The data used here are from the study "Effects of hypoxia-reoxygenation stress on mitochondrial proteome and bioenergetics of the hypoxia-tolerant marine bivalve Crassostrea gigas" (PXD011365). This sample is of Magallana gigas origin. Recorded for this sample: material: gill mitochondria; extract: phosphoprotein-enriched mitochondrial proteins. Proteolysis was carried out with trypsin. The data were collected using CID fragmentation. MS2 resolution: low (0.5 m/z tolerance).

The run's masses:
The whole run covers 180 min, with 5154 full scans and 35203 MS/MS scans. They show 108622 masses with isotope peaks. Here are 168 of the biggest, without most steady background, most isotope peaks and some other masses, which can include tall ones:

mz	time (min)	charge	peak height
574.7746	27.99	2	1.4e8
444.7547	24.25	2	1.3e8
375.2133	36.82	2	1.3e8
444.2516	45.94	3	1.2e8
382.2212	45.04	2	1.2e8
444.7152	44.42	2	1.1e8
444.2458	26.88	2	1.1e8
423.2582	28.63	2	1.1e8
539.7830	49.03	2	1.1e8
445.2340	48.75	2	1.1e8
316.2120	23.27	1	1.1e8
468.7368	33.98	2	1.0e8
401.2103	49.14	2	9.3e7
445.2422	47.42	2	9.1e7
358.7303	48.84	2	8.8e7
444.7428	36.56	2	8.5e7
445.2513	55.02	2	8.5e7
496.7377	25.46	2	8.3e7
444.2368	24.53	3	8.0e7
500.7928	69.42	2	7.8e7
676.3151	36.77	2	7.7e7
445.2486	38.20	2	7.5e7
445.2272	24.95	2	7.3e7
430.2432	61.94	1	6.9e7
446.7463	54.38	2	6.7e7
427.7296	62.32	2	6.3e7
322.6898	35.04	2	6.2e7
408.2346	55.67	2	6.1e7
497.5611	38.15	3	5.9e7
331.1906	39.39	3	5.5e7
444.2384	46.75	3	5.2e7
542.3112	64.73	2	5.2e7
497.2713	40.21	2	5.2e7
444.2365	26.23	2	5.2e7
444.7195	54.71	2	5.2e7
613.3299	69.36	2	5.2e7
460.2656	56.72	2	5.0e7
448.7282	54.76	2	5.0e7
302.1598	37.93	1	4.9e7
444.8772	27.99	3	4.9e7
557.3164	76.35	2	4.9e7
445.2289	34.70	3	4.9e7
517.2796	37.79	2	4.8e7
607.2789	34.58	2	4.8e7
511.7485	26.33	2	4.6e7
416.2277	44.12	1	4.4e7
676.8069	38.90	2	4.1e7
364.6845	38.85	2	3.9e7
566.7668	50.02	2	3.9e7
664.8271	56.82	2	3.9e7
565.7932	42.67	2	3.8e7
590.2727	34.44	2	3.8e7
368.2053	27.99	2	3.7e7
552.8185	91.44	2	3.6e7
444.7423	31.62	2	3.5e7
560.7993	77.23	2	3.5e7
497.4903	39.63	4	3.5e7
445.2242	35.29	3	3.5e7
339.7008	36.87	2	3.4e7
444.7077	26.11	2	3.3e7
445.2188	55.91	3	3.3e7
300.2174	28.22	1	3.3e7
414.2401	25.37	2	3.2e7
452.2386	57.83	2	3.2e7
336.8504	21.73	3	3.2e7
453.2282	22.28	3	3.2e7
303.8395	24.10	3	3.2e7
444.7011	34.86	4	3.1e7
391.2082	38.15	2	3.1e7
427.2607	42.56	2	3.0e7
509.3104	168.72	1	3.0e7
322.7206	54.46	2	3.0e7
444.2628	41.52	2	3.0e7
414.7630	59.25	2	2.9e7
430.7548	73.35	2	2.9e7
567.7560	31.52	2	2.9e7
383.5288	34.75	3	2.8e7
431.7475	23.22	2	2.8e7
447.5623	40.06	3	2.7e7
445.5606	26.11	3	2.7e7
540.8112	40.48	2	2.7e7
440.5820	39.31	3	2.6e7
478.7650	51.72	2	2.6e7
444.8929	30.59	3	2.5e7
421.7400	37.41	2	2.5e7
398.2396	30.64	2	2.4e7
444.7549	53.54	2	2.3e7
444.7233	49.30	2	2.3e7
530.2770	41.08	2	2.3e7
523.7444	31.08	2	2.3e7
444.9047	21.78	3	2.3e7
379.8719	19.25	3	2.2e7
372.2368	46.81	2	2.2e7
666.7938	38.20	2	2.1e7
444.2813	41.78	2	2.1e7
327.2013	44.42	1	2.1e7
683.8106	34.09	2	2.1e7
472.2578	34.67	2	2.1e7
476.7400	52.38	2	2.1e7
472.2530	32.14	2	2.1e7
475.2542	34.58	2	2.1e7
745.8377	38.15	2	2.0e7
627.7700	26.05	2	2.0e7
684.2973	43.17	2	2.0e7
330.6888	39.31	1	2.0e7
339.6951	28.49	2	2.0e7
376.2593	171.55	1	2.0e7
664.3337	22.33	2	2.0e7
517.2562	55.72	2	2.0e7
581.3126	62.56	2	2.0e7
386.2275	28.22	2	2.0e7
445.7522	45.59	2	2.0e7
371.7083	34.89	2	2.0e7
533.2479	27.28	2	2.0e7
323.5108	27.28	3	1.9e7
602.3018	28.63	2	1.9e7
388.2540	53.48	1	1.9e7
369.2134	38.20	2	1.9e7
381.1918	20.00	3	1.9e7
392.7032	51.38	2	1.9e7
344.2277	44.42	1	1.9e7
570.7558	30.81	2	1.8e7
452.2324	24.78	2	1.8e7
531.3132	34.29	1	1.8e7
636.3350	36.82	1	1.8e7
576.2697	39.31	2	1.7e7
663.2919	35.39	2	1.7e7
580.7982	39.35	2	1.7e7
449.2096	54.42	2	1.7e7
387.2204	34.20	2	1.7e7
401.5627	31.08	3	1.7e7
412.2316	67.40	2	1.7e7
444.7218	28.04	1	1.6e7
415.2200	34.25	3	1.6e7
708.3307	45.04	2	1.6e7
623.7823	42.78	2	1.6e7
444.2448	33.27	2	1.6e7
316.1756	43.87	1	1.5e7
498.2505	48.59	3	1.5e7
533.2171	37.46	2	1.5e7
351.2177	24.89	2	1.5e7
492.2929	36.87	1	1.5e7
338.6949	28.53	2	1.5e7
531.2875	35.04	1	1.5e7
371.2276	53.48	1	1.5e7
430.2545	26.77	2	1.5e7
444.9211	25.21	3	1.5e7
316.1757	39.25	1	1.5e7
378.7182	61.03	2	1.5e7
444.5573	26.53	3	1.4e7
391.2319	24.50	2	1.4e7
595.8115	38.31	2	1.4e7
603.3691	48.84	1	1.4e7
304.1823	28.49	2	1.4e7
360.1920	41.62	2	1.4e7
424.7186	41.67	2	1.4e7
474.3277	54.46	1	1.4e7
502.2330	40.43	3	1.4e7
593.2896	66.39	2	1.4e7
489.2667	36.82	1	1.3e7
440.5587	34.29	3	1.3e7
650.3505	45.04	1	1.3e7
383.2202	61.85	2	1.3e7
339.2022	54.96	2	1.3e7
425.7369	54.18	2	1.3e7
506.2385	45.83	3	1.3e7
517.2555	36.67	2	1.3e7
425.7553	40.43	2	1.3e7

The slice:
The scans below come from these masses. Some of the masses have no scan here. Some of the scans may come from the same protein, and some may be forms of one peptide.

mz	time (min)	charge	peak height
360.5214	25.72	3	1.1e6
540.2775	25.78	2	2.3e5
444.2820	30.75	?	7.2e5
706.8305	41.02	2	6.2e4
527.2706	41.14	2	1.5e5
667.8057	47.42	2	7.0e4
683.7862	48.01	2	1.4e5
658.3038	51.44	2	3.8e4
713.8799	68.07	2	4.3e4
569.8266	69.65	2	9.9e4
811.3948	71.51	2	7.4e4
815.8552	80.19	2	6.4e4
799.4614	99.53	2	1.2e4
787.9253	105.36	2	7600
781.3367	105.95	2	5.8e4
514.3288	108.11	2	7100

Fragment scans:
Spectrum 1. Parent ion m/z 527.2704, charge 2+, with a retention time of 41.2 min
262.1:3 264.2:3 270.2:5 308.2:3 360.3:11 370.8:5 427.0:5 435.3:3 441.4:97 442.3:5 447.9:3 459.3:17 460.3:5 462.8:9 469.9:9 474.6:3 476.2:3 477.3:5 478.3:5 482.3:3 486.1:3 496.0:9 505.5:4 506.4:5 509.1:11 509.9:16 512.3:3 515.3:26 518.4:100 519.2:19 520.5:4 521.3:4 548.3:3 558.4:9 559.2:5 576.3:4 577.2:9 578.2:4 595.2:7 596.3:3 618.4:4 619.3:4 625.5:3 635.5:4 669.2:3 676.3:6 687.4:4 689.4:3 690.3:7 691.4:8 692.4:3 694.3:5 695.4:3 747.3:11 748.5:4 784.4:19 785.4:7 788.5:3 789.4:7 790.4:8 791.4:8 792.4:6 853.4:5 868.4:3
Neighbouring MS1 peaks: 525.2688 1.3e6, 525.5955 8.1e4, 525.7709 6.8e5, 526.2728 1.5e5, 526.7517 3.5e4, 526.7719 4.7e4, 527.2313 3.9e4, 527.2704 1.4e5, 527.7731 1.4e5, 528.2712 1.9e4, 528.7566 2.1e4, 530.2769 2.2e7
Identified fragments: 270.2 = b_3; 360.3 = y_3; 441.4 = y_8^2; 459.3 = y_4; 460.3 = y_4 iso1; 469.9 = y_9^2; 518.4 = parent-18^2; 558.4 = y_5; 577.2 = b_6-18; 578.2 = b_6-18 iso1; 595.2 = b_6; 596.3 = b_6 iso1; 676.3 = b_7-18; 687.4 = y_6; 694.3 = b_7; 784.4 = y_7; 785.4 = y_7 iso1; 790.4 = b_8-18; 791.4 = b_8-17
Matches: {"DGPPEVVNAR": 0.99}
Protein: Uncharacterized protein C20orf26 (CGI_10010637, K1QYA6, Magallana gigas)

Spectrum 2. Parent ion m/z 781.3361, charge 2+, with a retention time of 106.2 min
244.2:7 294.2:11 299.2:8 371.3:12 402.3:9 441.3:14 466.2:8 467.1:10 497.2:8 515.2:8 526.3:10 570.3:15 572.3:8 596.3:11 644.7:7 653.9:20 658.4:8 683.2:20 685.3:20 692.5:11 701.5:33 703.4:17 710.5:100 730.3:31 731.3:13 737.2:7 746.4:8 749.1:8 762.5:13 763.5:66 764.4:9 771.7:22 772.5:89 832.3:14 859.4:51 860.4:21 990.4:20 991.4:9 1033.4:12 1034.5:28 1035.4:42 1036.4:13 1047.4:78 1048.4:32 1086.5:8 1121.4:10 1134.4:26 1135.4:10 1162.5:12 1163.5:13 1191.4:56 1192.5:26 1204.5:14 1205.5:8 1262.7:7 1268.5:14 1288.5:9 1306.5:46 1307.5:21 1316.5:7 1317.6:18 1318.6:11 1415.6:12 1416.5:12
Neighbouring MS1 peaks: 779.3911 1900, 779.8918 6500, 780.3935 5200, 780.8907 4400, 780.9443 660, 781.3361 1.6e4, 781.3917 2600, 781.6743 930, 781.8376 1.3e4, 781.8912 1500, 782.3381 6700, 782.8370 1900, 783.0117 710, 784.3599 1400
Identified fragments: 294.2 = y_2; 371.3 = b_4; 441.3 = y_3; 497.2 = b_6-18; 515.2 = b_6; 570.3 = y_4; 572.3 = b_7; 596.3 = y_10^2; 644.7 = y_11-18^2; 653.9 = y_11^2; 685.3 = b_8-18; 701.5 = y_12-18^2; 703.4 = b_8; 710.5 = y_12^2; 730.3 = y_5; 731.3 = y_5 iso1; 772.5 = parent-18^2; 832.3 = b_9; 859.4 = y_6; 860.4 = y_6 iso1; 990.4 = y_7; 991.4 = y_7 iso1; 1047.4 = y_8; 1048.4 = y_8 iso1; 1121.4 = b_11; 1134.4 = y_9; 1135.4 = y_9 iso1; 1191.4 = y_10; 1192.5 = y_10 iso1; 1268.5 = b_12; 1288.5 = y_11-18; 1306.5 = y_11; 1307.5 = y_11 iso1; 1415.6 = b_13; 1416.5 = b_13 iso1
Matches: {"AAIDGSGMEC[Carbamidomethyl]EFFK": 0.99}
Protein: Ig-like domain-containing protein (A0A8W8I695, Magallana gigas)

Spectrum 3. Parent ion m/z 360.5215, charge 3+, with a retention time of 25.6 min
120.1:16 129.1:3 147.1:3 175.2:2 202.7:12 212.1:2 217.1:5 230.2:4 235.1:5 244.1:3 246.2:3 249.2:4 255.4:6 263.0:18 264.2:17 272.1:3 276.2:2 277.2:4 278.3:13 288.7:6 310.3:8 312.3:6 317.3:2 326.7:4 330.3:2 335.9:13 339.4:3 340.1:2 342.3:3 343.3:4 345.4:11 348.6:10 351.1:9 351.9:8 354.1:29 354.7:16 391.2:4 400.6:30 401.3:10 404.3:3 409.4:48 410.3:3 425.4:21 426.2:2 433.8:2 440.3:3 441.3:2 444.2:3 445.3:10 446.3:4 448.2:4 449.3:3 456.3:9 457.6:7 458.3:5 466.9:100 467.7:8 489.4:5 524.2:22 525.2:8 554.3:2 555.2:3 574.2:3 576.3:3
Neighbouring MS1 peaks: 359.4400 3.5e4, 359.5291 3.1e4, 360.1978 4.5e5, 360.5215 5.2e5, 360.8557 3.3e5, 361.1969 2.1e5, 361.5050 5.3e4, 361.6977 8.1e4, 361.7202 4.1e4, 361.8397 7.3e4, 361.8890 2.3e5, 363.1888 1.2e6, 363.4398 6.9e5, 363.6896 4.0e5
Identified fragments: 120.1 = imm. F; 147.1 = y_1; 202.7 = y_3^2; 263.0 = b_2; 345.4 = y_6^2; 354.7 = parent-18^3; 391.2 = b_3; 404.3 = y_3; 409.4 = y_7^2; 466.9 = y_8^2; 576.3 = y_5
Matches: {"FDQLGDTRK": 0.90}
Protein: Uncharacterized protein (A0A8W8MR14, Magallana gigas)

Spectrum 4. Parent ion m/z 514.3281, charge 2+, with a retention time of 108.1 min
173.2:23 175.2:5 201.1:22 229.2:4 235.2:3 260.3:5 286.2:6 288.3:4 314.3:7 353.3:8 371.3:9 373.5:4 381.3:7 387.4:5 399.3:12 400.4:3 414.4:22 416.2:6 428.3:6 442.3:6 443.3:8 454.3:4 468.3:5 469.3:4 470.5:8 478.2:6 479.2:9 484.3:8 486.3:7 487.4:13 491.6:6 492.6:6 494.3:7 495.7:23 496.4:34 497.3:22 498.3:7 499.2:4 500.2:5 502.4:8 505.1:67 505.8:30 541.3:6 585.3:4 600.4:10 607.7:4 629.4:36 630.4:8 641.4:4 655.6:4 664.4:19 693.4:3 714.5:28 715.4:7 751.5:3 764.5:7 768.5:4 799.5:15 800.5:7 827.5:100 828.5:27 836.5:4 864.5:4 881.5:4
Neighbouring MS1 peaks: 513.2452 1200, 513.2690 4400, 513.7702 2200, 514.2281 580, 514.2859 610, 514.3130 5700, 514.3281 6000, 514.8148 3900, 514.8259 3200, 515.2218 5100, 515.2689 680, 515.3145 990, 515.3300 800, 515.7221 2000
Identified fragments: 173.2 = a_2; 201.1 = b_2; 260.3 = y_2; 286.2 = a_3; 314.3 = b_3; 414.4 = y_7^2; 428.3 = b_4; 487.4 = y_4; 505.1 = parent-18^2; 541.3 = b_5; 600.4 = y_5; 714.5 = y_6; 715.4 = y_6 iso1; 751.5 = b_7-17; 768.5 = b_7; 827.5 = y_7; 828.5 = y_7 iso1; 864.5 = b_8-17; 881.5 = b_8
Matches: {"SILNINLLK": 0.99}
Protein: Glutamate receptor, ionotropic kainate 3 (CGI_10027343, K1R6K3, Magallana gigas)

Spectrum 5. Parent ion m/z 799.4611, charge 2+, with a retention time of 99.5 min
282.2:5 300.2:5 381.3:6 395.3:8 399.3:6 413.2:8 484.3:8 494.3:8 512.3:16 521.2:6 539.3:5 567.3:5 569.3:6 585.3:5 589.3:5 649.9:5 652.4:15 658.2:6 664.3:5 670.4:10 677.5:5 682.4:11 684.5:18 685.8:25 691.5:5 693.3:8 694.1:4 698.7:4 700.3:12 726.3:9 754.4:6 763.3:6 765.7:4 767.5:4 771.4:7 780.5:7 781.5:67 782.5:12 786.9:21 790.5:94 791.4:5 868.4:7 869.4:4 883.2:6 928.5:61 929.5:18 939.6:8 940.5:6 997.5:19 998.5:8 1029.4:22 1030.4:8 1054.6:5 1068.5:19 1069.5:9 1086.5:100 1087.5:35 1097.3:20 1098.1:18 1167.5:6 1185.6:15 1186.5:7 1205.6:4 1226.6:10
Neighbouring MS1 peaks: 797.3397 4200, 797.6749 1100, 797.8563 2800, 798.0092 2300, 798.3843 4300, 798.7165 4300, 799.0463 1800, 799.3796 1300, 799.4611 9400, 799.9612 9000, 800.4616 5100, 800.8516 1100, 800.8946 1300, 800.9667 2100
Identified fragments: 282.2 = b_3-18; 300.2 = b_3; 395.3 = b_4-18; 413.2 = b_4; 484.3 = a_5; 494.3 = b_5-18; 512.3 = b_5; 569.3 = b_6; 589.3 = y_5; 649.9 = y_12^2; 652.4 = b_7-18; 670.4 = b_7; 684.5 = y_13-18^2; 693.3 = y_13^2; 700.3 = y_6-17; 767.5 = b_8; 790.5 = parent-18^2; 928.5 = y_8; 929.5 = y_8 iso1; 1029.4 = y_9; 1030.4 = y_9 iso1; 1068.5 = y_10-18; 1086.5 = y_10; 1087.5 = y_10 iso1; 1167.5 = y_11-18; 1185.6 = y_11; 1186.5 = y_11 iso1; 1205.6 = b_12-18
Matches: {"VLSLVGTPNQTLLDK": 0.99}
Protein: mitogen-activated protein kinase (B1B5W1, Magallana gigas)

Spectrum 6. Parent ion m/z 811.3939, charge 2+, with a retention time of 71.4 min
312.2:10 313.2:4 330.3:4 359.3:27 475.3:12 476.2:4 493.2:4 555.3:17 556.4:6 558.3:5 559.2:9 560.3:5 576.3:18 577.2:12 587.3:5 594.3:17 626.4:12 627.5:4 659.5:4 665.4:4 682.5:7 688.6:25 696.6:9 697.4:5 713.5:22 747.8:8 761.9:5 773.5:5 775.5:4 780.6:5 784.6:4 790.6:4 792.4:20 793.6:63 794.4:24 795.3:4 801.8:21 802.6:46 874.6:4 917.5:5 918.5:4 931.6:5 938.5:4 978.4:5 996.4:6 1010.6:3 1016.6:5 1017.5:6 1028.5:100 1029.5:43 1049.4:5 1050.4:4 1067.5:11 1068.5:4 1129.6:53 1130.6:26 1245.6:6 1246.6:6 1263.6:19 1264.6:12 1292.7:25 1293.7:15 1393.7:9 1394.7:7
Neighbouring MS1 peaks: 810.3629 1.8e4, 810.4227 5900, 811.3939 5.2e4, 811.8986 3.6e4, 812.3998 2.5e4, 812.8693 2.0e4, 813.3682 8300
Identified fragments: 312.2 = b_3-18; 330.3 = b_3; 359.3 = y_3; 475.3 = b_4-18; 493.2 = b_4; 555.3 = y_5; 556.4 = y_5 iso1; 576.3 = b_5-18; 594.3 = b_5; 626.4 = y_6; 627.5 = y_6 iso1; 688.6 = y_13-18^2; 773.5 = y_7; 802.6 = parent-18^2; 874.6 = y_8; 931.6 = y_9; 978.4 = b_9-18; 996.4 = b_9; 1010.6 = y_10-18; 1028.5 = y_10; 1029.5 = y_10 iso1; 1049.4 = b_10-18; 1067.5 = b_10; 1068.5 = b_10 iso1; 1129.6 = y_11; 1130.6 = y_11 iso1; 1245.6 = b_12-18; 1246.6 = b_12-17; 1263.6 = b_12; 1264.6 = b_12 iso1; 1292.7 = y_12; 1293.7 = y_12 iso1; 1393.7 = y_13; 1394.7 = y_13 iso1
Matches: {"NNTYTPGTFAPVPDK": 0.99}
Protein: Uncharacterized protein (A0A8W8KNG1, Magallana gigas)

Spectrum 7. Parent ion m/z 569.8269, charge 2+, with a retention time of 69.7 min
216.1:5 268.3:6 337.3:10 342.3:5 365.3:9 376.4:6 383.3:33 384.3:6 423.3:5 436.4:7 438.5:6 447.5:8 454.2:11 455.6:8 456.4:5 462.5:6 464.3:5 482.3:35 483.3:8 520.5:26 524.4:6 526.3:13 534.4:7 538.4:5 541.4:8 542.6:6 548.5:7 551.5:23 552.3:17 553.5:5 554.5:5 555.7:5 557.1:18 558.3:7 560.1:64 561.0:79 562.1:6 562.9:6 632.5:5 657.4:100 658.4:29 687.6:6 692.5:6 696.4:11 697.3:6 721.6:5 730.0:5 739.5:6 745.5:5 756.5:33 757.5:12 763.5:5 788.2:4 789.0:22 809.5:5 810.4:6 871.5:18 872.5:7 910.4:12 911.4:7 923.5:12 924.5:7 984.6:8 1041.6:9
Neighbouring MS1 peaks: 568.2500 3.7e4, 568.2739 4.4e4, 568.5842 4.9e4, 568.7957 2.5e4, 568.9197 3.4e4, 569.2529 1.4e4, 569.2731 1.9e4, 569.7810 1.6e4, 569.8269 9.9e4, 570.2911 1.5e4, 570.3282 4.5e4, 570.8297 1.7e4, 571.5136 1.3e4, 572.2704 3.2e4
Identified fragments: 268.3 = b_3; 365.3 = b_4-18; 376.4 = y_3; 383.3 = b_4; 384.3 = b_4 iso1; 436.4 = y_8^2; 464.3 = b_5-18; 482.3 = b_5; 483.3 = b_5 iso1; 561.0 = parent-18^2; 657.4 = y_6; 658.4 = y_6 iso1; 692.5 = b_7; 739.5 = y_7-17; 745.5 = b_8-18; 756.5 = y_7; 757.5 = y_7 iso1; 763.5 = b_8; 871.5 = y_8; 872.5 = y_8 iso1; 984.6 = y_9; 1041.6 = y_10
Matches: {"PGLDVPLATQK": 0.99}
Protein: Uncharacterized protein C20orf26 (CGI_10010637, K1QYA6, Magallana gigas)

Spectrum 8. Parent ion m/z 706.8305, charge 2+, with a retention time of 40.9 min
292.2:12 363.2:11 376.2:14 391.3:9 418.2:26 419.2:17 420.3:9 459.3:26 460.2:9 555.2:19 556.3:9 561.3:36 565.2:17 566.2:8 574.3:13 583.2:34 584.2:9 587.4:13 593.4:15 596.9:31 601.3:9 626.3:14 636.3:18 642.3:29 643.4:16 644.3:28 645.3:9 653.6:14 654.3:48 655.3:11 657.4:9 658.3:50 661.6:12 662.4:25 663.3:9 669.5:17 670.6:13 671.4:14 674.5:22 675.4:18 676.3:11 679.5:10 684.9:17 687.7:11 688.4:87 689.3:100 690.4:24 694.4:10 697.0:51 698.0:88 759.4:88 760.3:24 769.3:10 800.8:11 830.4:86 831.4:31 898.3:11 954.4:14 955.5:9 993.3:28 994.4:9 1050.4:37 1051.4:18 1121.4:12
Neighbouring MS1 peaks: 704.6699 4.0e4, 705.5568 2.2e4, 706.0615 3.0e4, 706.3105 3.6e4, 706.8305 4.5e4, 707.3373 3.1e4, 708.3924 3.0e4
Identified fragments: 292.2 = b_3; 363.2 = b_4; 459.3 = y_4; 460.2 = y_4 iso1; 555.2 = a_6; 561.3 = y_11^2; 565.2 = b_6-18; 566.2 = b_6-18 iso1; 583.2 = b_6; 584.2 = b_6 iso1; 587.4 = y_5; 596.9 = y_12^2; 626.3 = y_6-18 or a_7; 636.3 = b_7-18; 644.3 = y_6; 645.3 = y_6 iso1; 654.3 = b_7; 655.3 = b_7 iso1; 698.0 = parent-18^2; 759.4 = y_7; 760.3 = y_7 iso1; 769.3 = b_8; 830.4 = y_8; 831.4 = y_8 iso1; 954.4 = b_10; 955.5 = b_10 iso1; 993.3 = y_9 or b_11-18; 1050.4 = y_10; 1051.4 = y_10 iso1; 1121.4 = y_11 or b_12-18
Matches: {"GYAAGYAN[Deamidated]GQGQVR": 0.99}
Protein: Hepatocyte growth factor receptor (A0A8W8LRF4, Magallana gigas)

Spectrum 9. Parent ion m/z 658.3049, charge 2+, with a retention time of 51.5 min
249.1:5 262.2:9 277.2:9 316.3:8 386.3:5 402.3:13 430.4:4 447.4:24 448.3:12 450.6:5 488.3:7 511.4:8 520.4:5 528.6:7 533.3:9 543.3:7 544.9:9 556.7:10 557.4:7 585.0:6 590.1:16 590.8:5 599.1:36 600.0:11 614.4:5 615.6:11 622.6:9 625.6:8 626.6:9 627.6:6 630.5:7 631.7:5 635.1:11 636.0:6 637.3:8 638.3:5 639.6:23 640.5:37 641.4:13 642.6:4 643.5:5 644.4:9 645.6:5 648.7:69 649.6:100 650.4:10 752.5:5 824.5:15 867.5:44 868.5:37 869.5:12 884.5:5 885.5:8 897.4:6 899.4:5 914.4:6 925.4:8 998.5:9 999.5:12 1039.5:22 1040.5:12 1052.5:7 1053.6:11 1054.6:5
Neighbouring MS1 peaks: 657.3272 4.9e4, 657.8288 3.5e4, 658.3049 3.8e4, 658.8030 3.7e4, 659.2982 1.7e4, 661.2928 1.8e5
Identified fragments: 249.1 = a_2; 277.2 = b_2; 402.3 = y_4; 520.4 = y_9^2; 533.3 = y_5; 585.0 = y_10^2; 637.3 = b_5-18; 643.5 = y_6-18; 644.4 = y_6-17; 649.6 = parent-18^2; 824.5 = y_7; 897.4 = b_7-17; 914.4 = b_7; 925.4 = y_8; 1039.5 = y_9; 1040.5 = y_9 iso1
Matches: {"FENTYQMGPTK": 0.80, "anything else": 0.20}
Protein: Tctex1 domain-containing protein 1-B (CGI_10024843, K1QYA4, Magallana gigas), if the peptide is right

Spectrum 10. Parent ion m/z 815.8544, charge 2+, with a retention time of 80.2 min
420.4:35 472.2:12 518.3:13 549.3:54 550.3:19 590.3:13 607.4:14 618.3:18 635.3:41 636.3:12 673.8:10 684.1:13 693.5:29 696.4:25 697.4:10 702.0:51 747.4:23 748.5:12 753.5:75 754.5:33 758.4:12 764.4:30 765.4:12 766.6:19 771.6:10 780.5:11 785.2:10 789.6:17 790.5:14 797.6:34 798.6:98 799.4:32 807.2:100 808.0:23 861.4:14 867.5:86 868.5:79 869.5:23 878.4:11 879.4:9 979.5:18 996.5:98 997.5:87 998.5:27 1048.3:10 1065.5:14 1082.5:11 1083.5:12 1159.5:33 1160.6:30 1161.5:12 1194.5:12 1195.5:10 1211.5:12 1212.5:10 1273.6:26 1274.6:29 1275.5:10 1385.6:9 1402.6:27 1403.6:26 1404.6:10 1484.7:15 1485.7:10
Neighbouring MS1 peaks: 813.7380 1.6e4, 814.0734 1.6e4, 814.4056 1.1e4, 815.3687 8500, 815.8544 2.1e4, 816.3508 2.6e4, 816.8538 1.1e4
Identified fragments: 420.4 = y_3; 472.2 = b_4; 549.3 = y_4; 550.3 = y_4 iso1; 607.4 = a_5; 618.3 = b_5-17; 635.3 = b_5; 636.3 = b_5 iso1; 696.4 = y_5; 697.4 = y_5 iso1; 702.0 = y_11^2; 747.4 = b_6-17; 748.5 = b_6-17 iso1; 753.5 = y_6; 754.5 = y_6 iso1; 764.4 = b_6; 765.4 = b_6 iso1; 766.6 = y_12^2; 807.2 = parent-18^2; 861.4 = b_7-17; 867.5 = y_7; 878.4 = b_7; 979.5 = y_8-17; 996.5 = y_8; 1065.5 = b_9-17; 1082.5 = b_9; 1159.5 = y_9; 1160.6 = y_9 iso1; 1194.5 = b_10-17; 1195.5 = b_10-17 iso1; 1211.5 = b_10; 1212.5 = b_10 iso1; 1273.6 = y_10; 1385.6 = y_11-17; 1402.6 = y_11; 1403.6 = y_11 iso1; 1484.7 = b_12; 1485.7 = b_12 iso1
Matches: {"VEENYENGFEC[Carbamidomethyl]LK": 0.99}
Protein: Uncharacterized protein (A0A8W8JZU8, Magallana gigas)

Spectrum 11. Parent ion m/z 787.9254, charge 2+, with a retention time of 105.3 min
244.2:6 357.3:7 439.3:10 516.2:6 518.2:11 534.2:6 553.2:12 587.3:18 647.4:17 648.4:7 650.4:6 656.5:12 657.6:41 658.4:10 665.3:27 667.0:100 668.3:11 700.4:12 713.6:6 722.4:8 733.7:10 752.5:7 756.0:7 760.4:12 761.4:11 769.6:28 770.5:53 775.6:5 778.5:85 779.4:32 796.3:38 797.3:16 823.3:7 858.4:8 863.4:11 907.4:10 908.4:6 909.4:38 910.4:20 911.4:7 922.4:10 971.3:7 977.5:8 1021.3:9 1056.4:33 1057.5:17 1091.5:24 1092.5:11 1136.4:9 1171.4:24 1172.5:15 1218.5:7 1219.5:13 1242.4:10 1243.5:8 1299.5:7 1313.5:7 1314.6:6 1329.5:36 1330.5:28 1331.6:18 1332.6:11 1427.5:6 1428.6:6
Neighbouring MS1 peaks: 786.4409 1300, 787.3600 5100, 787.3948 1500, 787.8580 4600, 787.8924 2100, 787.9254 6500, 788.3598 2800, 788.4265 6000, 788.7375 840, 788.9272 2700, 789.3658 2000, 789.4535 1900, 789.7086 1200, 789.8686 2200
Identified fragments: 244.2 = y_2; 357.3 = y_3; 587.3 = y_5; 667.0 = y_11^2; 700.4 = y_6; 722.4 = y_12-18^2; 778.5 = parent-18^2; 858.4 = b_7-17; 863.4 = y_7; 971.3 = b_8-17; 977.5 = y_8; 1091.5 = y_9; 1092.5 = y_9 iso1; 1218.5 = b_10; 1219.5 = y_10; 1313.5 = b_11-18
Matches: {"LELQNNYLTELPK": 0.99}
Protein: Leucine-rich repeat-containing protein 15 (A0A8W8NE73, Magallana gigas)

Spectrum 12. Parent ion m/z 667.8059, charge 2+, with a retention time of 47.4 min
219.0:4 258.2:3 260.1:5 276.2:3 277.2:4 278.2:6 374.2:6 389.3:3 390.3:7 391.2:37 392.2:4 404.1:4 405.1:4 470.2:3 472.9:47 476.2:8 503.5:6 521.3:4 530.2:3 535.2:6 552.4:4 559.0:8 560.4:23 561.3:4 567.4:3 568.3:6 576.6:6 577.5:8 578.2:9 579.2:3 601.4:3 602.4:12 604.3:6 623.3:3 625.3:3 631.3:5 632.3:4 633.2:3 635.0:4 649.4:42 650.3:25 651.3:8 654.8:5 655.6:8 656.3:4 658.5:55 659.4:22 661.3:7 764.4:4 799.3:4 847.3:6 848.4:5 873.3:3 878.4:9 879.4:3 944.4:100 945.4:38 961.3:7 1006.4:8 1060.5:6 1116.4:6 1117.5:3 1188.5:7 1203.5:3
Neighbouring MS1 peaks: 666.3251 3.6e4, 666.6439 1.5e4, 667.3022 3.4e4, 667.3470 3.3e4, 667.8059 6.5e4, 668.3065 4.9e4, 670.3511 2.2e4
Identified fragments: 219.0 = b_2; 276.2 = b_3; 374.2 = y_3; 391.2 = b_4; 392.2 = b_4 iso1; 472.9 = y_8^2; 559.0 = y_10^2; 602.4 = y_11^2; 656.3 = b_7-18; 658.5 = parent-18^2; 661.3 = y_5; 847.3 = y_7; 944.4 = y_8; 945.4 = y_8 iso1; 961.3 = b_9; 1060.5 = b_10; 1116.4 = y_10; 1117.5 = y_10 iso1; 1188.5 = b_11; 1203.5 = y_11
Matches: {"MSGDPGEC[Propionamide]IVQK": 0.90}
Protein: Ig-like domain-containing protein (A0A8W8I695, Magallana gigas)

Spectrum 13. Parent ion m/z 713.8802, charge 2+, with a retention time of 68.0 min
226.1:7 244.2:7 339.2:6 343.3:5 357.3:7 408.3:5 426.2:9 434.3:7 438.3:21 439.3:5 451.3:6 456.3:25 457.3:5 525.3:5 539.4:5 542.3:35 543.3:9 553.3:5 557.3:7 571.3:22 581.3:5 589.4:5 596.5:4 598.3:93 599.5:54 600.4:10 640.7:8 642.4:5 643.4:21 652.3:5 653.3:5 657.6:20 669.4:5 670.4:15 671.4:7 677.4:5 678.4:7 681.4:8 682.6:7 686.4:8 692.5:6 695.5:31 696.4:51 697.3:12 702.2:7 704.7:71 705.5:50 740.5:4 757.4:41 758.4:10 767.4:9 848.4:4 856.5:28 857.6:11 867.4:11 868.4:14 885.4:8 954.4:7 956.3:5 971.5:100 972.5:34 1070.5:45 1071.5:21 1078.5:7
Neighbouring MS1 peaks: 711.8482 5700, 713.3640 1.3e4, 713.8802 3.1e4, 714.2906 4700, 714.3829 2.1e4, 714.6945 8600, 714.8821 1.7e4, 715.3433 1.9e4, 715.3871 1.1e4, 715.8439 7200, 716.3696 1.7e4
Identified fragments: 339.2 = b_3-18; 357.3 = b_3; 438.3 = b_4-18; 456.3 = b_4; 457.3 = b_4 iso1; 525.3 = y_5-17; 542.3 = y_5; 553.3 = b_5-18; 571.3 = b_5; 640.7 = b_12^2; 643.4 = y_6; 652.3 = b_6-18; 657.6 = y_12^2; 670.4 = b_6; 671.4 = b_6 iso1; 704.7 = parent-18^2; 757.4 = y_7; 758.4 = y_7 iso1; 767.4 = b_7-17; 856.5 = y_8; 857.6 = y_8 iso1; 867.4 = b_8-18; 868.4 = b_8-17; 885.4 = b_8; 971.5 = y_9; 972.5 = y_9 iso1; 1070.5 = y_10; 1071.5 = y_10 iso1; 1078.5 = b_10-17
Matches: {"[Acetyl]-ADKVDVNTPLNAK": 0.98}
Protein: Glycosyl hydrolase family 13 catalytic domain-containing protein (A0A8W8I6P1, Magallana gigas)

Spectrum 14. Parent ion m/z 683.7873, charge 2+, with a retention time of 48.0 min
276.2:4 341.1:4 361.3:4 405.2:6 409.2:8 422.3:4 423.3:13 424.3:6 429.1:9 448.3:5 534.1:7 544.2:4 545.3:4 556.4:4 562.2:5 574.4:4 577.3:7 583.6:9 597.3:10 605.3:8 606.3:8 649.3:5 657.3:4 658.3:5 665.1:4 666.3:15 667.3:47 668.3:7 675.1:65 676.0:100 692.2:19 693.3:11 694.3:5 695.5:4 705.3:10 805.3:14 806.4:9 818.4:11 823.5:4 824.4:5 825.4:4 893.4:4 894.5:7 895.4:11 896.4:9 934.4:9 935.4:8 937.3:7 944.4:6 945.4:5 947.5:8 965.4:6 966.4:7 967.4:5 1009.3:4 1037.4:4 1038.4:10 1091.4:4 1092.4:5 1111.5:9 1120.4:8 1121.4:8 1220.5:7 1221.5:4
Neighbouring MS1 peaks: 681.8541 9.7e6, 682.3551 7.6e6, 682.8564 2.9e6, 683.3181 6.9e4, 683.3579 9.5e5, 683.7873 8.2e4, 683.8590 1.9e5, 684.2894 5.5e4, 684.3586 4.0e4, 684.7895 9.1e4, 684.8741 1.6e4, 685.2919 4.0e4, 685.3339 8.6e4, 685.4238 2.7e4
Identified fragments: 405.2 = y_3; 544.2 = b_5-18; 562.2 = b_5; 605.3 = y_5; 657.3 = b_6-18; 692.2 = y_6; 693.3 = y_6 iso1; 805.3 = y_7; 806.4 = y_7 iso1; 934.4 = y_8; 944.4 = b_9-18; 1091.4 = b_10; 1120.4 = y_10; 1220.5 = b_11; 1221.5 = b_11 iso1
Matches: {"MDGEELSAEEEK": 0.99}
Protein: Uncharacterized protein (A0A8W8KNG1, Magallana gigas)

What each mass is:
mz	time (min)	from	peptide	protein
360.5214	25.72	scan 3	FDQLGDTRK	Uncharacterized protein (A0A8W8MR14)
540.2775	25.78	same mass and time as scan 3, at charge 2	FDQLGDTRK	Uncharacterized protein (A0A8W8MR14)
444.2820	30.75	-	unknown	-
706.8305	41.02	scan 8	GYAAGYAN[Deamidated]GQGQVR	Hepatocyte growth factor receptor (A0A8W8LRF4)
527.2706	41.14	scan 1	DGPPEVVNAR	Uncharacterized protein C20orf26 (K1QYA6)
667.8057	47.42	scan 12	MSGDPGEC[Propionamide]IVQK	Ig-like domain-containing protein (A0A8W8I695)
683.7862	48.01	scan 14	MDGEELSAEEEK	Uncharacterized protein (A0A8W8KNG1)
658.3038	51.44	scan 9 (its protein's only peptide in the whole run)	FENTYQMGPTK (uncertain)	Tctex1 domain-containing protein 1-B (K1QYA4), if the peptide is right (rests on one peptide)
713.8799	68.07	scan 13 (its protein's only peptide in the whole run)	[Acetyl]-ADKVDVNTPLNAK	Glycosyl hydrolase family 13 catalytic domain-containing protein (A0A8W8I6P1) (rests on one peptide)
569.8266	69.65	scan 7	PGLDVPLATQK	Uncharacterized protein C20orf26 (K1QYA6)
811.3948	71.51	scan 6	NNTYTPGTFAPVPDK	Uncharacterized protein (A0A8W8KNG1)
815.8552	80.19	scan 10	VEENYENGFEC[Carbamidomethyl]LK	Uncharacterized protein (A0A8W8JZU8)
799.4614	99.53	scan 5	VLSLVGTPNQTLLDK	mitogen-activated protein kinase (B1B5W1)
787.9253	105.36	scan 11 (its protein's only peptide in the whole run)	LELQNNYLTELPK	Leucine-rich repeat-containing protein 15 (A0A8W8NE73) (rests on one peptide)
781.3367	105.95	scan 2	AAIDGSGMEC[Carbamidomethyl]EFFK	Ig-like domain-containing protein (A0A8W8I695)
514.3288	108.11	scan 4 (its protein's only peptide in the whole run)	SILNINLLK	Glutamate receptor, ionotropic kainate 3 (K1R6K3) (rests on one peptide)

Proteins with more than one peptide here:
- Scans 1 and 7: 2 peptides of Uncharacterized protein C20orf26 (CGI_10010637, K1QYA6, Magallana gigas). These scans cover residues 8-17 and 1084-1094 of its 1265 residues.
- Scans 2 and 12: 2 peptides of Ig-like domain-containing protein (A0A8W8I695, Magallana gigas). These scans cover residues 408-433 of its 477 residues.
- Scans 6 and 14: 2 peptides of Uncharacterized protein (A0A8W8KNG1, Magallana gigas). These scans cover residues 92-103 and 213-227 of its 260 residues.